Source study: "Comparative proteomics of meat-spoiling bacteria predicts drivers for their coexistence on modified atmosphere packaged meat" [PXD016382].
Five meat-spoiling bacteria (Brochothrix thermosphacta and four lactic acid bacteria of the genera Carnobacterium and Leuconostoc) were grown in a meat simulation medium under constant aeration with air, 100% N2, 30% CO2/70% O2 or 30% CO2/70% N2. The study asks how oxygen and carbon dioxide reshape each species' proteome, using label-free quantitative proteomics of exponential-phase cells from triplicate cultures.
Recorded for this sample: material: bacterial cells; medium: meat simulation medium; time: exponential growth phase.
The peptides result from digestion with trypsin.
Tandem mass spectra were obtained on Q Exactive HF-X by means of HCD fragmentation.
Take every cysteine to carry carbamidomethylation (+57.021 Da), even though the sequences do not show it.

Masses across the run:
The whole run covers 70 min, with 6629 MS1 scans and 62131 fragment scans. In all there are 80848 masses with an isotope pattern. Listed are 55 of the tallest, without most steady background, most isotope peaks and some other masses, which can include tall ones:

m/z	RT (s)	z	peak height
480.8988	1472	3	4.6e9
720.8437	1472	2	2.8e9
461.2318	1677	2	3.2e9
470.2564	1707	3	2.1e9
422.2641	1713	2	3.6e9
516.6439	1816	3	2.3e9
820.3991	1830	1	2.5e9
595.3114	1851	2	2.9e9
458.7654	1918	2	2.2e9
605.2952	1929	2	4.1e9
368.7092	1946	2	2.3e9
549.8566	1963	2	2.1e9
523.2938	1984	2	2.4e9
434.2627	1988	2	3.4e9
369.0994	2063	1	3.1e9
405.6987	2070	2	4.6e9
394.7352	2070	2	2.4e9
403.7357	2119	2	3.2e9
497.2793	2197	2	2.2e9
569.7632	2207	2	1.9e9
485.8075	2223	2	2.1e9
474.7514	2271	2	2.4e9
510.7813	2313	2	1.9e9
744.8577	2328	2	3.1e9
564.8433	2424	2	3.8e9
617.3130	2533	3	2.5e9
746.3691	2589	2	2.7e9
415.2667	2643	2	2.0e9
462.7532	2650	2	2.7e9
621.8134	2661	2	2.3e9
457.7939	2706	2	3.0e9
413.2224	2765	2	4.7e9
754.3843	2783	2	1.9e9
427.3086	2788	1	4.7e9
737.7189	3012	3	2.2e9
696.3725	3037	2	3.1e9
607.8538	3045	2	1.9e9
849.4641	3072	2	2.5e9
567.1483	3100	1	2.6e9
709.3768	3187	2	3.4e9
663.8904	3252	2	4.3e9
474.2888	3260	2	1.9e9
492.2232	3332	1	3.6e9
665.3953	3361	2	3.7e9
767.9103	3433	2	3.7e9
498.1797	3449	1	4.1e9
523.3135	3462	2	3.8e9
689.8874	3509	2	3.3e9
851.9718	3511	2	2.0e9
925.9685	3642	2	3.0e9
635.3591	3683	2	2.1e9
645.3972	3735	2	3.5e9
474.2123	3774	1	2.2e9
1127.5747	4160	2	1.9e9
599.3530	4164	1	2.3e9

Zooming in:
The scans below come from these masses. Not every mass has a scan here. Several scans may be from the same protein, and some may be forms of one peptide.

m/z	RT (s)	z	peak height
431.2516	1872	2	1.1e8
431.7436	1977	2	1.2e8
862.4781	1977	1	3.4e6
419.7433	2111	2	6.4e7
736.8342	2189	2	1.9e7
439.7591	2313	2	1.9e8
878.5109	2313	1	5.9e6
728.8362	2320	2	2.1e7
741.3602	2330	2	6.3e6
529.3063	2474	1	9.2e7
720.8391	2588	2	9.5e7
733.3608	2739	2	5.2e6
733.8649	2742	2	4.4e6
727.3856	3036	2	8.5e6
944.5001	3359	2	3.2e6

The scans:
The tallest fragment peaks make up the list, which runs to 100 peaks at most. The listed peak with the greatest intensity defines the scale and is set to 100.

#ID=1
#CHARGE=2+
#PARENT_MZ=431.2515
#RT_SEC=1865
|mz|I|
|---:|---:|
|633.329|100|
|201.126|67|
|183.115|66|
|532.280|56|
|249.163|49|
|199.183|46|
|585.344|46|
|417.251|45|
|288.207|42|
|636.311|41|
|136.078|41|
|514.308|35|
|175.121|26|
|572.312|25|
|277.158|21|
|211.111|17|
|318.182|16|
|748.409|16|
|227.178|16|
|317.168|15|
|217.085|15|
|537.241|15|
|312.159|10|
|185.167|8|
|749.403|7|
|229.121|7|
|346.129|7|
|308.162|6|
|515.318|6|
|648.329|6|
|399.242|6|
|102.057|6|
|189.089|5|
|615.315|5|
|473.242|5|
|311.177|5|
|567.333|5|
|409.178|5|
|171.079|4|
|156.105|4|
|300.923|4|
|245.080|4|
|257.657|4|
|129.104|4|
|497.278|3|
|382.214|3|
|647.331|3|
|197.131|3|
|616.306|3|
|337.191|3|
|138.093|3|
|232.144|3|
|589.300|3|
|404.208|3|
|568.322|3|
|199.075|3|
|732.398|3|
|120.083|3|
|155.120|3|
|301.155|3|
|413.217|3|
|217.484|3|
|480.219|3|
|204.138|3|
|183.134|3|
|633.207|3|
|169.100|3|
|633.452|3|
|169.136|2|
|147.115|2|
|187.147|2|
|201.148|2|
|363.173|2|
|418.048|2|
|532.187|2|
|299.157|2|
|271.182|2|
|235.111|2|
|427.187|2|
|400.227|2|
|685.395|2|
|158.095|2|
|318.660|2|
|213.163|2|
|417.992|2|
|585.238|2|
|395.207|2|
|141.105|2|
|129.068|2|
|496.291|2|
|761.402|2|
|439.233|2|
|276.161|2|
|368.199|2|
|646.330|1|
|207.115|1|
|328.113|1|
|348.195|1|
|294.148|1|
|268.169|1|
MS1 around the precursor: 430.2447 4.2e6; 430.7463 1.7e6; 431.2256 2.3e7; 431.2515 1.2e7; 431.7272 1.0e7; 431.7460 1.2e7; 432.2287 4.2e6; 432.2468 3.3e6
Best candidate: IYAPVNGK
Certainty: confident, 99%
Source protein: PTS glucose transporter subunit IIA (RAK27_01580, A0AAW9JYC2)
Fragment matches:
y1: 147.115
y2: 204.138
y3: 318.182
y4: 417.251
y5: 514.308
y5++: 257.657
y6: 585.344
y7: 748.409
b2: 277.158
b3: 348.195
y1-H2O: 129.104
y3-NH3: 301.155
y4-H2O: 399.242
y4-NH3: 400.227
y5-NH3: 497.278
y6-NH3: 568.322
a2: 249.163
internal APV: 268.169
internal PVN: 311.177
internal PVNG: 368.199
internal APVN: 382.214
imm. Y: 136.078

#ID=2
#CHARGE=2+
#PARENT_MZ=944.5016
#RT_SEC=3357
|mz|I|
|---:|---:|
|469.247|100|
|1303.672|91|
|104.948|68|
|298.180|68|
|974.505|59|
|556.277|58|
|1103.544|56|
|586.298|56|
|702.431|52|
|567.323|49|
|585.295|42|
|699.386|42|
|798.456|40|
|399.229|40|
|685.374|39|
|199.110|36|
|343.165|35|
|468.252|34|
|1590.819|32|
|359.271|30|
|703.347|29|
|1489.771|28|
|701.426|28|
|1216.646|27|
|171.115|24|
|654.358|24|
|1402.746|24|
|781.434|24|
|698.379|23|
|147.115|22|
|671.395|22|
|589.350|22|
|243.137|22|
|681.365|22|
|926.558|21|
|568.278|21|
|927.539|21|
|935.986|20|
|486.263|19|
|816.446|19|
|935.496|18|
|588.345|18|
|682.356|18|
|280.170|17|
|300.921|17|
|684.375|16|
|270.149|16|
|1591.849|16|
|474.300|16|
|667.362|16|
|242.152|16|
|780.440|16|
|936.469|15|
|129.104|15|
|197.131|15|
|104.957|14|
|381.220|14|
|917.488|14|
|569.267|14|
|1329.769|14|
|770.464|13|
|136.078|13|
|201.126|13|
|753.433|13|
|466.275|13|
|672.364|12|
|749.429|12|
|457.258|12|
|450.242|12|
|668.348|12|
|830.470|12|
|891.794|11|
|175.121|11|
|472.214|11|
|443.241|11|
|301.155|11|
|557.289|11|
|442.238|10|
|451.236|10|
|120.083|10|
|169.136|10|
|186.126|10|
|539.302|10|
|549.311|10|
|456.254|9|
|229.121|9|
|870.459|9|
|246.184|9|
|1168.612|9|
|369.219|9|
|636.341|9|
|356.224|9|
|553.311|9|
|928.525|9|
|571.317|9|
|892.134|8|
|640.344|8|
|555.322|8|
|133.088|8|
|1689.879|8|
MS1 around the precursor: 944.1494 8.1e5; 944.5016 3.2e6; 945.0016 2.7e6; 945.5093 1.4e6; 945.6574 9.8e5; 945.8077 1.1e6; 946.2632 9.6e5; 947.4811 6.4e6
Best candidate: TPVTSVSIEGTLFSPAN[Ammonia-loss]GK
Certainty: leaning, 75%
Source protein: PTS glucose transporter subunit IIA (RAK27_01580, A0AAW9JYC2), if the peptide is right
Fragment matches:
y1: 147.115
y3: 301.155
y5: 469.247
y6: 556.277
y7: 703.347
y8: 816.446
y9: 917.488
y10: 974.505
y11: 1103.544
y12: 1216.646
y13: 1303.672
y14: 1402.746
y15: 1489.771
y16: 1590.819
y17: 1689.879
b2: 199.110
b3: 298.180
b4: 399.229
b5: 486.263
b7: 672.364
y1-H2O: 129.104
y2-H2O: 186.126
y9-H2O++: 450.242
b3-H2O: 280.170
b4-H2O: 381.220
b5-H2O: 468.252
b6-H2O: 567.323
b7-H2O: 654.358
a2: 171.115
p-H2O++: 935.496
p-NH3++: 935.986
internal PV-CO: 169.136
internal PV: 197.131
internal VT: 201.126
internal IE: 243.137
internal PVTSVS: 571.317
imm. F: 120.083

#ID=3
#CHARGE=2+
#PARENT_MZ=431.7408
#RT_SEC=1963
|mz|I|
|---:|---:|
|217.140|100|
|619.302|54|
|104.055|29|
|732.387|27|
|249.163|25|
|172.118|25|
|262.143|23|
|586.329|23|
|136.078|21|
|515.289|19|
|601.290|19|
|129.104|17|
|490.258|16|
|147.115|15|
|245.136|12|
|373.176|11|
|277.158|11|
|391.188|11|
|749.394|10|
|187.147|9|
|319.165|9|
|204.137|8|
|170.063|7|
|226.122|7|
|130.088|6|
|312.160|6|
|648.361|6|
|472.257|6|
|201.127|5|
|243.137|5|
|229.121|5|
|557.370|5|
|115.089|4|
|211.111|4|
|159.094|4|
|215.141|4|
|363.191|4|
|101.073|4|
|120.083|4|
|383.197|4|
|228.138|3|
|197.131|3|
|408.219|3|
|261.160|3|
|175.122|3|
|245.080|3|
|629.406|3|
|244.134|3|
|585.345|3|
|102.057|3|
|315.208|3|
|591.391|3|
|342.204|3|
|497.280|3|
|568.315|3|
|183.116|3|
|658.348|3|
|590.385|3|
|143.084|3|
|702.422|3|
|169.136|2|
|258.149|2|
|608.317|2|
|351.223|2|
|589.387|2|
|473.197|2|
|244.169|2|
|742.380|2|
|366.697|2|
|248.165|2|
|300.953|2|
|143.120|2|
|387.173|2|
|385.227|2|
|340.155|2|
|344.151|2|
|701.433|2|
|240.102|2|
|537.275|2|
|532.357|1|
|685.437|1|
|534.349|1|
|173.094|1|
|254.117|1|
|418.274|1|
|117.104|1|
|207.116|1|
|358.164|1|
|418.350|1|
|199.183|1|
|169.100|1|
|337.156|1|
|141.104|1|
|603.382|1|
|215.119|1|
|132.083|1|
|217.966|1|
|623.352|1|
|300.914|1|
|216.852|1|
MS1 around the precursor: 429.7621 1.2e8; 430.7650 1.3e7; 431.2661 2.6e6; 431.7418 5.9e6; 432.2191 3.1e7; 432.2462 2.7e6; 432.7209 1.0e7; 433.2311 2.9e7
Compared with scan 1, this peptide measures about 0.98 Da heavier. Shared peaks include scan 1's b2, y1 and y2. Shifted by that mass, divided by the ion's charge: scan 1's y3 to 319.165, y5 to 515.289, y5++ to 258.149, y6 to 586.329, y7 to 749.394.
Best candidate: IYAPVN[Deamidated]GK
Certainty: confident, 99%
Source protein: PTS glucose transporter subunit IIA (RAK27_01580, A0AAW9JYC2)
Fragment matches:
y1: 147.115
y2: 204.137
y3: 319.165
y5: 515.289
y5++: 258.149
y6: 586.329
y7: 749.394
b2: 277.158
y1-H2O: 129.104
y1-NH3: 130.088
a2: 249.163
internal PVN[Deamidated]: 312.160
internal APVN[Deamidated]: 383.197
imm. Y: 136.078

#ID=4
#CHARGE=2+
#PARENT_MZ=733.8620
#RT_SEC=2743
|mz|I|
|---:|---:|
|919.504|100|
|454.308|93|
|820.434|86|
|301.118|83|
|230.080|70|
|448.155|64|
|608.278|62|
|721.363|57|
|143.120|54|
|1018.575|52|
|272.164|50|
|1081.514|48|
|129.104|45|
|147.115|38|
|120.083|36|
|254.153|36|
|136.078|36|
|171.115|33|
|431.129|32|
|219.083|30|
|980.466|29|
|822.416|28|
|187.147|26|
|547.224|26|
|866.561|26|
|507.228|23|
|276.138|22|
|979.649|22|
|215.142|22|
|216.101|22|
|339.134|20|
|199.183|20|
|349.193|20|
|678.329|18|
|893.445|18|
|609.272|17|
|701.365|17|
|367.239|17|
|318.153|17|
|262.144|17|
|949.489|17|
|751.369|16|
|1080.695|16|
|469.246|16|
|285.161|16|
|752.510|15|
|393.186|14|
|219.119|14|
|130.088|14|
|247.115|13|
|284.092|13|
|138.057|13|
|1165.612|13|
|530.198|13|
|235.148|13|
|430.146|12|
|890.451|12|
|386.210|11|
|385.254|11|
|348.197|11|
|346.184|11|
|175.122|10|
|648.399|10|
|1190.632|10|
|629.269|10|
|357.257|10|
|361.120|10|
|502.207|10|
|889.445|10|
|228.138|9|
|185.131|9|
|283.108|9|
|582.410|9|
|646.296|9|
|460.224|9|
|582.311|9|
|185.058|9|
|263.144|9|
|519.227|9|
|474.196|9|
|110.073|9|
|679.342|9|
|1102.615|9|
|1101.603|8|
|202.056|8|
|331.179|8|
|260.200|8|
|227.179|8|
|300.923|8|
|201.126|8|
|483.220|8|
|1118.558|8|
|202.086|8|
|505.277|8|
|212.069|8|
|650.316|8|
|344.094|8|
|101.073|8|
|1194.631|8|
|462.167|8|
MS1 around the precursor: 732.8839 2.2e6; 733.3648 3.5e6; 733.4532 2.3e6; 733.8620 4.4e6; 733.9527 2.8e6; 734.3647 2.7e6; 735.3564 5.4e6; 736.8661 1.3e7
Best candidate: DNAM[Oxidation]VVVITNMDK as its M+1 isotope
Certainty: confident, 99%
Source protein: PTS glucose transporter subunit IIA (RAK27_01580, A0AAW9JYC2)
Fragment matches:
y1: 147.115
y2: 262.144
y3: 393.186
y4: 507.228
y5: 608.278
y6: 721.363
y7: 820.434
y8: 919.504
y9: 1018.575
y10: 1165.612
b2: 230.080
b3: 301.118
b4: 448.155
b5: 547.224
b6: 646.296
y1-H2O: 129.104
y1-NH3: 130.088
b2-H2O: 212.069
b3-H2O: 283.108
b3-NH3: 284.092
b4-H2O: 430.146
b4-NH3: 431.129
b5-NH3: 530.198
b6-NH3: 629.269
a2: 202.086
a5: 519.227
p-CH4SO++: 701.365
internal AM[Oxidation]V: 318.153
internal M[Oxidation]VV: 346.184
internal NMD: 361.120

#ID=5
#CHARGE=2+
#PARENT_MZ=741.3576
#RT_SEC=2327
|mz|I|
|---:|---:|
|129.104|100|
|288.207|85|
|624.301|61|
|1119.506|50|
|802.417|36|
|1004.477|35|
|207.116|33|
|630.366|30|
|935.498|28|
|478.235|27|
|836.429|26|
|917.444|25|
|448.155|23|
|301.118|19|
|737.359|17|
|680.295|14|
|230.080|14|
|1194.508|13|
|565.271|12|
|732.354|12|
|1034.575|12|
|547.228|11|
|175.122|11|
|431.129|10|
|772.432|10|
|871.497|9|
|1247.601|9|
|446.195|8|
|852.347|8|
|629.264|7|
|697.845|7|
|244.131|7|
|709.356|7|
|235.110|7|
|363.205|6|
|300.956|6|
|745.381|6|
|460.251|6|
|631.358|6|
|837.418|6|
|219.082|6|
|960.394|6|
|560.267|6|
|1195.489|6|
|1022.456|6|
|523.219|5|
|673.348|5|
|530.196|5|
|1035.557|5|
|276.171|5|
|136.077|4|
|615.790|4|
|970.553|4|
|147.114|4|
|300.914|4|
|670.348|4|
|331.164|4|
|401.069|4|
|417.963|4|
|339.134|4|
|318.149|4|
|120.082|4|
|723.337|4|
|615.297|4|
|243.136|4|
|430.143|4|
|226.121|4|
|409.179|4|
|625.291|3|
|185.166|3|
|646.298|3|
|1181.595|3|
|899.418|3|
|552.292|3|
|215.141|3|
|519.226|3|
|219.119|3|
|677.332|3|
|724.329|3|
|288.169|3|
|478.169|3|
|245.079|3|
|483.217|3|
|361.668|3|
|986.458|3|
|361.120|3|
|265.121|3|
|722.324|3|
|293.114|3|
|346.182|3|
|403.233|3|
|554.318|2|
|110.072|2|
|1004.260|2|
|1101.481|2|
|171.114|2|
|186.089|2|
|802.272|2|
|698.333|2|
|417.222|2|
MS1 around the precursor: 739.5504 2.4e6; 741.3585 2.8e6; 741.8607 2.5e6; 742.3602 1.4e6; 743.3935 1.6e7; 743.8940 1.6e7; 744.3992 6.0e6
Best candidate: DNAM[Oxidation]VVVITNM[Oxidation]DK
Certainty: fairly confident, 90%
Source protein: PTS glucose transporter subunit IIA (RAK27_01580, A0AAW9JYC2)
Fragment matches:
y1: 147.114
y3: 409.179
y4: 523.219
y6: 737.359
y7: 836.429
y8: 935.498
y9: 1034.575
y10: 1181.595
b2: 230.080
b3: 301.118
b4: 448.155
b5: 547.228
b6: 646.298
y1-H2O: 129.104
y2-H2O: 244.131
y7-CH4SO: 772.432
y8-CH4SO: 871.497
b4-H2O: 430.143
b4-NH3: 431.129
b5-NH3: 530.196
b6-NH3: 629.264
a5: 519.226
p-H2O++: 732.354
internal AM[Oxidation]V: 318.149
internal M[Oxidation]VV: 346.182
internal AM[Oxidation]VV: 417.222
internal TNM[Oxidation]D: 478.169

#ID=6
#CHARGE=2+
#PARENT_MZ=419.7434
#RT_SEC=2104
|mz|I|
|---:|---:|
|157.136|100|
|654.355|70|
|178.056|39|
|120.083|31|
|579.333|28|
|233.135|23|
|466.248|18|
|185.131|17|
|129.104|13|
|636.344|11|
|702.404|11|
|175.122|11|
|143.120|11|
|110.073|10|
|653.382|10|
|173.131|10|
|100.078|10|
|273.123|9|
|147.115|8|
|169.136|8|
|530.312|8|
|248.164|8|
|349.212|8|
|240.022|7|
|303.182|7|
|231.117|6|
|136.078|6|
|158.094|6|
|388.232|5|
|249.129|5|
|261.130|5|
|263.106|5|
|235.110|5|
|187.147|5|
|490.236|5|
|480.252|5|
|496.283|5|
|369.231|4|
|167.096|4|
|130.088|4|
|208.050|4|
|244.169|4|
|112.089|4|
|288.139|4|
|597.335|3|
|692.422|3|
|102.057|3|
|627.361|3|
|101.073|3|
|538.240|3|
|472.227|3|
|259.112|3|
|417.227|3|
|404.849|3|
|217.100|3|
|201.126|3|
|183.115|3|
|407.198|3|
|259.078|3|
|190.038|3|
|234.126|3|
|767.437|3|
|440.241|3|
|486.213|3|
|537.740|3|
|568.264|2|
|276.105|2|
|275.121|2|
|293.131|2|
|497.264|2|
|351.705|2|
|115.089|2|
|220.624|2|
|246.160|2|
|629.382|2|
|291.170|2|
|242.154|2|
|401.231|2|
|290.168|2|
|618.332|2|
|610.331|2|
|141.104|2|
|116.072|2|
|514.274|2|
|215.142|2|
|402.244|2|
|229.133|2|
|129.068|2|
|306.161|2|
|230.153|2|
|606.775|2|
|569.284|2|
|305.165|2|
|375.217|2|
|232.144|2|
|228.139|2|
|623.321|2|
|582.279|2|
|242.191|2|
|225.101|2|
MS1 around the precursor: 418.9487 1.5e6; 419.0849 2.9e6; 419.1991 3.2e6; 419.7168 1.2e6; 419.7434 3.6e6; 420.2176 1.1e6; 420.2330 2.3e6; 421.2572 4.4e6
Best candidate: AIGTFTTK
Certainty: confident, 99%
Source protein: PTS glucose transporter subunit IIA (RAK27_01580, A0AAW9JYC2)
Fragment matches:
y1: 147.115
y2: 248.164
y3: 349.212
y4: 496.283
y5: 597.335
y6: 654.355
y7: 767.437
b2: 185.131
b3: 242.154
y1-H2O: 129.104
y1-NH3: 130.088
y2-H2O: 230.153
y5-H2O++: 290.168
y6-H2O: 636.344
y7-H2O++: 375.217
a2: 157.136
internal GTFT: 407.198
imm. F: 120.083

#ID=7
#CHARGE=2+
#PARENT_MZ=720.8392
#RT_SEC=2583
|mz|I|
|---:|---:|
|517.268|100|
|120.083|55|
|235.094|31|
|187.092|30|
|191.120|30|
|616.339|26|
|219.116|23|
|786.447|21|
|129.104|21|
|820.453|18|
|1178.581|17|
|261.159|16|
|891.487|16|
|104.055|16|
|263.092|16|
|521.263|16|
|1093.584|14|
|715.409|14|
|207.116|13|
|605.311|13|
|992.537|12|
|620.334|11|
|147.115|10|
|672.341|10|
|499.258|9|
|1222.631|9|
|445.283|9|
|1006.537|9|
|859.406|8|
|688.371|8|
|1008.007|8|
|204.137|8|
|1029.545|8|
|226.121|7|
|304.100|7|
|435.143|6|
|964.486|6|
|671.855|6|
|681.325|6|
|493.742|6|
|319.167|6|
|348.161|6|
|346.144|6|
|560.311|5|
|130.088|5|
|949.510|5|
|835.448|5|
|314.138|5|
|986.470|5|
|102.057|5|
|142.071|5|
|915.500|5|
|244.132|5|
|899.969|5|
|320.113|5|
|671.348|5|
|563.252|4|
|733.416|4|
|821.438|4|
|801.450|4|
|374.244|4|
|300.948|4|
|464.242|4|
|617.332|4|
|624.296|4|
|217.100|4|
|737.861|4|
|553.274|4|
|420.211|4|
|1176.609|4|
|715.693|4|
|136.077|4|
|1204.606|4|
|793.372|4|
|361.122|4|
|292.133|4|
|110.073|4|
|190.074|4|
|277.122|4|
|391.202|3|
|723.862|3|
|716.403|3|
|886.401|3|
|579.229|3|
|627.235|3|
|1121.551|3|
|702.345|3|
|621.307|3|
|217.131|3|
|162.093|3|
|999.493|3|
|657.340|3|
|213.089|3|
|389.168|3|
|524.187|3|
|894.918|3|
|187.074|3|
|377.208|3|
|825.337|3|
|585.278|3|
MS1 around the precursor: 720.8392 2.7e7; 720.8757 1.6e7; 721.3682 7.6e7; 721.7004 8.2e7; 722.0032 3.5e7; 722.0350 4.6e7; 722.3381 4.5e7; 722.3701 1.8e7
Best candidate: MMGDGYAVVPTDGK
Certainty: confident, 99%
Source protein: PTS glucose transporter subunit IIA (RAK27_01580, A0AAW9JYC2)
Fragment matches:
y1: 147.115
y2: 204.137
y3: 319.167
y4: 420.211
y5: 517.268
y6: 616.339
y7: 715.409
y8: 786.447
y9: 949.510
y10: 1006.537
y11: 1121.551
y12: 1178.581
b2: 263.092
b3: 320.113
b4: 435.143
b8: 825.337
y1-H2O: 129.104
y1-NH3: 130.088
y5-H2O: 499.258
a2: 235.094
internal GYA: 292.133
internal MGD: 304.100
internal PTD: 314.138
internal MGDG: 361.122
internal GYAV: 391.202
imm. M: 104.055
imm. Y: 136.077
Probable second peptide in the scan: AFETTASLVGSTEK, charge 2, m/z 720.87; its peaks: b2 219.116, b3 348.161, y3 377.208, y4 464.242, y5 521.263, y6 620.334, y7 733.416, y8 820.453, y9 891.487, y10 992.537, y11 1093.584, y12 1222.631

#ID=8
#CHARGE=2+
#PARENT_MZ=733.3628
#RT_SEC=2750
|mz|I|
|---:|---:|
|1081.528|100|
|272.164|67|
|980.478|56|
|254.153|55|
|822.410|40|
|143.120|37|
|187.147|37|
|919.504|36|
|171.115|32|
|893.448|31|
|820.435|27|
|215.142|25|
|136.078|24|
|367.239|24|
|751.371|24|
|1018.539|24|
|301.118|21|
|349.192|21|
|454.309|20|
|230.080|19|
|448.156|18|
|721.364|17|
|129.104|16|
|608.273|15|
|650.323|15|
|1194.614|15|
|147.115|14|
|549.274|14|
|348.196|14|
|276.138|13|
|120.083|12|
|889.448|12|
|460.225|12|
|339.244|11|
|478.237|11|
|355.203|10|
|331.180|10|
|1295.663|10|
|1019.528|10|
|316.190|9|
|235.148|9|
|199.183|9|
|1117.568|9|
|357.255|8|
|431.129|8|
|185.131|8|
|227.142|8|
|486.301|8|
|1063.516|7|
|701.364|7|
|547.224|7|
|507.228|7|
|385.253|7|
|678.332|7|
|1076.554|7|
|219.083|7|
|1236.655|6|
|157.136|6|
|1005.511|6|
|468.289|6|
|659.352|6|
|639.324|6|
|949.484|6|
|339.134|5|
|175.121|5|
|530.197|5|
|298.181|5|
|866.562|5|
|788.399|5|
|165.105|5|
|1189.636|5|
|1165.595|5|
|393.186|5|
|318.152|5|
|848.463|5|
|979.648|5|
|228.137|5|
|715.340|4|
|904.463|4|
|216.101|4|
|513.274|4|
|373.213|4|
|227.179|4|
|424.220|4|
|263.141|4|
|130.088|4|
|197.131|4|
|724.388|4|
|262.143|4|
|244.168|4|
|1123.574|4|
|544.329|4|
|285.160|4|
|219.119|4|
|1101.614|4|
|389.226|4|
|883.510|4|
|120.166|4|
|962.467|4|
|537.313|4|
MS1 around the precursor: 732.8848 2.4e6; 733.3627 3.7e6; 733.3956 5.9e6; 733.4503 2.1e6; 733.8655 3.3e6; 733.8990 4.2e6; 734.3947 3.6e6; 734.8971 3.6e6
Against scan 5, this peptide measures about 15.99 Da lighter. Shared peaks include that scan's b2, b3, b4, b5 and y1. Shifted by that mass: that scan's y3 to 393.186, y4 to 507.228, y6 to 721.364, y7 to 820.435, y8 to 919.504.
Best candidate: DNAM[Oxidation]VVVITNMDK
Certainty: confident, 99%
Source protein: PTS glucose transporter subunit IIA (RAK27_01580, A0AAW9JYC2)
Fragment matches:
y1: 147.115
y2: 262.143
y3: 393.186
y4: 507.228
y5: 608.273
y6: 721.364
y7: 820.435
y8: 919.504
y11: 1236.655
b2: 230.080
b3: 301.118
b4: 448.156
b5: 547.224
y1-H2O: 129.104
y1-NH3: 130.088
y10-CH4SO: 1101.614
b4-NH3: 431.129
b5-NH3: 530.197
p-CH4SO++: 701.364

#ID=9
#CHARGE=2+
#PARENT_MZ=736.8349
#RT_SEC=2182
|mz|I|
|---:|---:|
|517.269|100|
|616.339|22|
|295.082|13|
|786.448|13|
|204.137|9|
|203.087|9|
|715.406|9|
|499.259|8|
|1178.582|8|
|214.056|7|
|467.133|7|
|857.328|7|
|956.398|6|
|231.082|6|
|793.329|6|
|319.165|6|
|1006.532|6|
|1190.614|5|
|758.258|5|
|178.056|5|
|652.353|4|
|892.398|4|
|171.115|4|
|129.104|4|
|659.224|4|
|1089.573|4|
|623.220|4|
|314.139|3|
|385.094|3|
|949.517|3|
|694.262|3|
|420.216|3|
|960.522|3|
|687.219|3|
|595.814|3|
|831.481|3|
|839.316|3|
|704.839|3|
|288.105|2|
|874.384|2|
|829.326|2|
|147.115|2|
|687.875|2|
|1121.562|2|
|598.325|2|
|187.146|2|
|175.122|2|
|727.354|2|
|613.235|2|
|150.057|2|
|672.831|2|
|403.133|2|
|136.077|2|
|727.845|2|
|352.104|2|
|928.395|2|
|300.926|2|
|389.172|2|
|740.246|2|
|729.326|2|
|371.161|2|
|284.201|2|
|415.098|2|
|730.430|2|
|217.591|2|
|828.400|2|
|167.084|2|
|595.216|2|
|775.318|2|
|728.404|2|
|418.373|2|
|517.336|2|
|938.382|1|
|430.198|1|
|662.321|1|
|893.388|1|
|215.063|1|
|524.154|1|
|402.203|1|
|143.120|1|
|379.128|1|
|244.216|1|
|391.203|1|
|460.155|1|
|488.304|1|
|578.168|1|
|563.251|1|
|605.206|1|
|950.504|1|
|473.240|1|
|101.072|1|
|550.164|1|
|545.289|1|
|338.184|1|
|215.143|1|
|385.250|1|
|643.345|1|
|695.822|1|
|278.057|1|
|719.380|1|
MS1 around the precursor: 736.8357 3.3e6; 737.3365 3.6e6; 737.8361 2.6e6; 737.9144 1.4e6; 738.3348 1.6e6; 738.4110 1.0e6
Compared with scan 7, this peptide measures about 31.99 Da heavier. Recurring here: that scan's y5, y6, y7, y8, y9, y10, y11 and y12. Shifted by that mass: scan 7's b2 to 295.082, b3 to 352.104, b4 to 467.133, b8 to 857.328.
Best candidate: M[Oxidation]M[Oxidation]GDGYAVVPTDGK
Certainty: confident, 99%
Source protein: PTS glucose transporter subunit IIA (RAK27_01580, A0AAW9JYC2)
Fragment matches:
y1: 147.115
y2: 204.137
y3: 319.165
y4: 420.216
y5: 517.269
y6: 616.339
y7: 715.406
y8: 786.448
y9: 949.517
y10: 1006.532
y11: 1121.562
y12: 1178.582
b2: 295.082
b3: 352.104
b4: 467.133
b5: 524.154
b6: 687.219
b7: 758.258
b8: 857.328
b9: 956.398
y1-H2O: 129.104
y4-H2O: 402.203
y5-H2O: 499.259
y6-H2O: 598.325
b2-CH4SO: 231.082
b3-CH4SO: 288.105
b4-CH4SO: 403.133
b5-CH4SO: 460.155
b6-CH4SO: 623.220
b7-CH4SO: 694.262
b7-H2O: 740.246
b8-CH4SO: 793.329
b8-H2O: 839.316
b9-CH4SO: 892.398
b9-H2O: 938.382
a6: 659.224
p-CH4SO++: 704.839
internal PTD: 314.139
internal PTDG: 371.161
internal GYAV: 391.203
imm. Y: 136.077
Probable second peptide in the scan: VALTEETIEANKR, charge 2, m/z 737.41; its peaks: b2 171.115, y1 175.122, b3 284.201, b4 385.250, y4 488.304, y6 730.430, y7 831.481, y8 960.522, y9 1089.573, y10 1190.614

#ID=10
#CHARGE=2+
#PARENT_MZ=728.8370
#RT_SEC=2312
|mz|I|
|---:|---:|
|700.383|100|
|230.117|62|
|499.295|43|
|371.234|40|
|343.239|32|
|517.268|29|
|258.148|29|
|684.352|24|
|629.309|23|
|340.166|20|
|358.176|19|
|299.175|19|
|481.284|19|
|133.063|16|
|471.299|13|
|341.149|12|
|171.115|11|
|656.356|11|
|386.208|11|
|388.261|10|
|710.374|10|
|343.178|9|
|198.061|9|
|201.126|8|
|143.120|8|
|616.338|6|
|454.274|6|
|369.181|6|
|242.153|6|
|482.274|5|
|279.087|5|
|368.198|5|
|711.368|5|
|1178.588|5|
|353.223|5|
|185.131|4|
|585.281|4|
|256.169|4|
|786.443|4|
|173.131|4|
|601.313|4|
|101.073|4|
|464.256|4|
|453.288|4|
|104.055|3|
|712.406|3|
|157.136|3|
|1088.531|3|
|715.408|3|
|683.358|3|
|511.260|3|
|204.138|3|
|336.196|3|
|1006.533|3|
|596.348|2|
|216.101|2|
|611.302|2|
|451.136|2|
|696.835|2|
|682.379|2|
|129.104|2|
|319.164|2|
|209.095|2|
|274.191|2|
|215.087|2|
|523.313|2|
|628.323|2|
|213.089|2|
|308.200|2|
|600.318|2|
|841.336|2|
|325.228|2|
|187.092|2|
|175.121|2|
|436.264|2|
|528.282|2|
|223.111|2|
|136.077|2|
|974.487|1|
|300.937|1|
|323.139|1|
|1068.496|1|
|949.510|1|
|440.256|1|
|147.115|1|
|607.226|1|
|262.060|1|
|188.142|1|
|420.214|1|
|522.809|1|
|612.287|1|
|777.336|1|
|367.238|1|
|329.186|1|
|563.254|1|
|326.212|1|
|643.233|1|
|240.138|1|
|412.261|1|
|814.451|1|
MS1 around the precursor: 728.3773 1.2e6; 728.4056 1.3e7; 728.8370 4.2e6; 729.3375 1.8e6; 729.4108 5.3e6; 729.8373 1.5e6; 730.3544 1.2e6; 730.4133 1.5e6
Against scan 9, this peptide measures about 16.00 Da lighter. Shared peaks include that scan's y4, y5, y6, y7, y8, y9, y10 and y12. Shifted by that mass: that scan's b2 to 279.087, b4 to 451.136, b8 to 841.336.
Best candidate: MM[Oxidation]GDGYAVVPTDGK
Certainty: leaning, 65%
Other possibilities: M[Oxidation]MGDGYAVVPTDGK [doubtful, 25%]
Source protein: PTS glucose transporter subunit IIA (RAK27_01580, A0AAW9JYC2)
Fragment matches (first sequence):
y1: 147.115
y2: 204.138
y3: 319.164
y4: 420.214
y5: 517.268
y6: 616.338
y7: 715.408
y8: 786.443
y9: 949.510
y10: 1006.533
y12: 1178.588
b2: 279.087
b4: 451.136
b8: 841.336
y1-H2O: 129.104
b2-CH4SO: 215.087
b6-CH4SO: 607.226
b8-CH4SO: 777.336
p-CH4SO++: 696.835
imm. M: 104.055
imm. Y: 136.077

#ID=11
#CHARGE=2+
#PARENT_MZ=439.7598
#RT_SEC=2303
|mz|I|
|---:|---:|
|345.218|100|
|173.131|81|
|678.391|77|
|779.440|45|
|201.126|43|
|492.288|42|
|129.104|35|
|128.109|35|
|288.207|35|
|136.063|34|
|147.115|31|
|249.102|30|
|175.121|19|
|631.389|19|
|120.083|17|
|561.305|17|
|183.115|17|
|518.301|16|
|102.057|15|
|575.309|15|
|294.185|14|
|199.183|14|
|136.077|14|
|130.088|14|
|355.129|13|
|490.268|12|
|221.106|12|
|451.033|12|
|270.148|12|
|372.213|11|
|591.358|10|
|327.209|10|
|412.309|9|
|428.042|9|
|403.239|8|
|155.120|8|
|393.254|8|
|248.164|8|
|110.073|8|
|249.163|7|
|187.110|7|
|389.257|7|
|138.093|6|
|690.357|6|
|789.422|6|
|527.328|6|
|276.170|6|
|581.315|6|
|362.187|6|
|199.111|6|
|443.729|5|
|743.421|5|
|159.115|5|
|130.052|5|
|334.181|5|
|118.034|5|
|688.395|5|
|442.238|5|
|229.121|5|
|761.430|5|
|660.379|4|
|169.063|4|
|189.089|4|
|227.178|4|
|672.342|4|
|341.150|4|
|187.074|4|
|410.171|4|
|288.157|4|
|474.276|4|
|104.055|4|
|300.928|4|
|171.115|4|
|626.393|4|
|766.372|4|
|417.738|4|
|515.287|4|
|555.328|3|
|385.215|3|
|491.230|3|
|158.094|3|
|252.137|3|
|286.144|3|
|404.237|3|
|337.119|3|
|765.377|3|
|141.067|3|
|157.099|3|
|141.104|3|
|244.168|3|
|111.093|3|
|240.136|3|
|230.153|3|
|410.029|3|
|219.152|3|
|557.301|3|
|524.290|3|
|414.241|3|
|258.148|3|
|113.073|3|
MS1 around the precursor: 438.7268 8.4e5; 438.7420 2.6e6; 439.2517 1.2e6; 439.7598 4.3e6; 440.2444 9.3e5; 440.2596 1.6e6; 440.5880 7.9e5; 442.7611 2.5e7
Best candidate: VTSVFPTK
Certainty: confident, 99%
Source protein: PTS glucose transporter subunit IIA (RAK27_01580, A0AAW9JYC2)
Fragment matches:
y1: 147.115
y2: 248.164
y3: 345.218
y4: 492.288
y5: 591.358
y6: 678.391
y7: 779.440
b2: 201.126
b3: 288.157
y1-H2O: 129.104
y1-NH3: 130.088
y2-H2O: 230.153
y3-H2O: 327.209
y4-H2O: 474.276
y6-H2O: 660.379
y7-H2O: 761.430
b2-H2O: 183.115
b3-H2O: 270.148
a2: 173.131
internal SV-CO: 159.115
internal PT-CO: 171.115
internal SV: 187.110
internal TS: 189.089
internal PT: 199.111
internal SVF: 334.181
imm. F: 120.083
Probable second peptide in the scan: LKGVEVEASDLR, charge 3, m/z 439.25; its peaks: y1 175.121, y2 288.207, y4 490.268, b5 527.328, y5 561.305, b6 626.393, y7 789.422

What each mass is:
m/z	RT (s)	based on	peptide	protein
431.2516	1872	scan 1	IYAPVNGK	PTS glucose transporter subunit IIA (A0AAW9JYC2)
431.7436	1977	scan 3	IYAPVN[Deamidated]GK	PTS glucose transporter subunit IIA (A0AAW9JYC2)
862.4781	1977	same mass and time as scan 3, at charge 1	IYAPVN[Deamidated]GK	PTS glucose transporter subunit IIA (A0AAW9JYC2)
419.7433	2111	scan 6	AIGTFTTK	PTS glucose transporter subunit IIA (A0AAW9JYC2)
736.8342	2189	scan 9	M[Oxidation]M[Oxidation]GDGYAVVPTDGK	PTS glucose transporter subunit IIA (A0AAW9JYC2)
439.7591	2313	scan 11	VTSVFPTK	PTS glucose transporter subunit IIA (A0AAW9JYC2)
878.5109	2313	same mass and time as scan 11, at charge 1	VTSVFPTK	PTS glucose transporter subunit IIA (A0AAW9JYC2)
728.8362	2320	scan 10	MM[Oxidation]GDGYAVVPTDGK (site uncertain)	PTS glucose transporter subunit IIA (A0AAW9JYC2)
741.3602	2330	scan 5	DNAM[Oxidation]VVVITNM[Oxidation]DK	PTS glucose transporter subunit IIA (A0AAW9JYC2)
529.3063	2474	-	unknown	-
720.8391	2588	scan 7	MMGDGYAVVPTDGK	PTS glucose transporter subunit IIA (A0AAW9JYC2)
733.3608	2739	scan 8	DNAM[Oxidation]VVVITNMDK	PTS glucose transporter subunit IIA (A0AAW9JYC2)
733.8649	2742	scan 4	DNAM[Oxidation]VVVITNMDK as its M+1 isotope	PTS glucose transporter subunit IIA (A0AAW9JYC2)
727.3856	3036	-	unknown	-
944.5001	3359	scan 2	TPVTSVSIEGTLFSPAN[Ammonia-loss]GK (uncertain)	PTS glucose transporter subunit IIA (A0AAW9JYC2), if the peptide is right

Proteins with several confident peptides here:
- Scans 1, 3, 4, 5, 6, 7, 8, 9, 10 and 11: 5 peptides of PTS glucose transporter subunit IIA (RAK27_01580, A0AAW9JYC2). These scans cover residues 51-80, 139-151 and 168-175 of its 176 residues. Scan 2 may belong here too.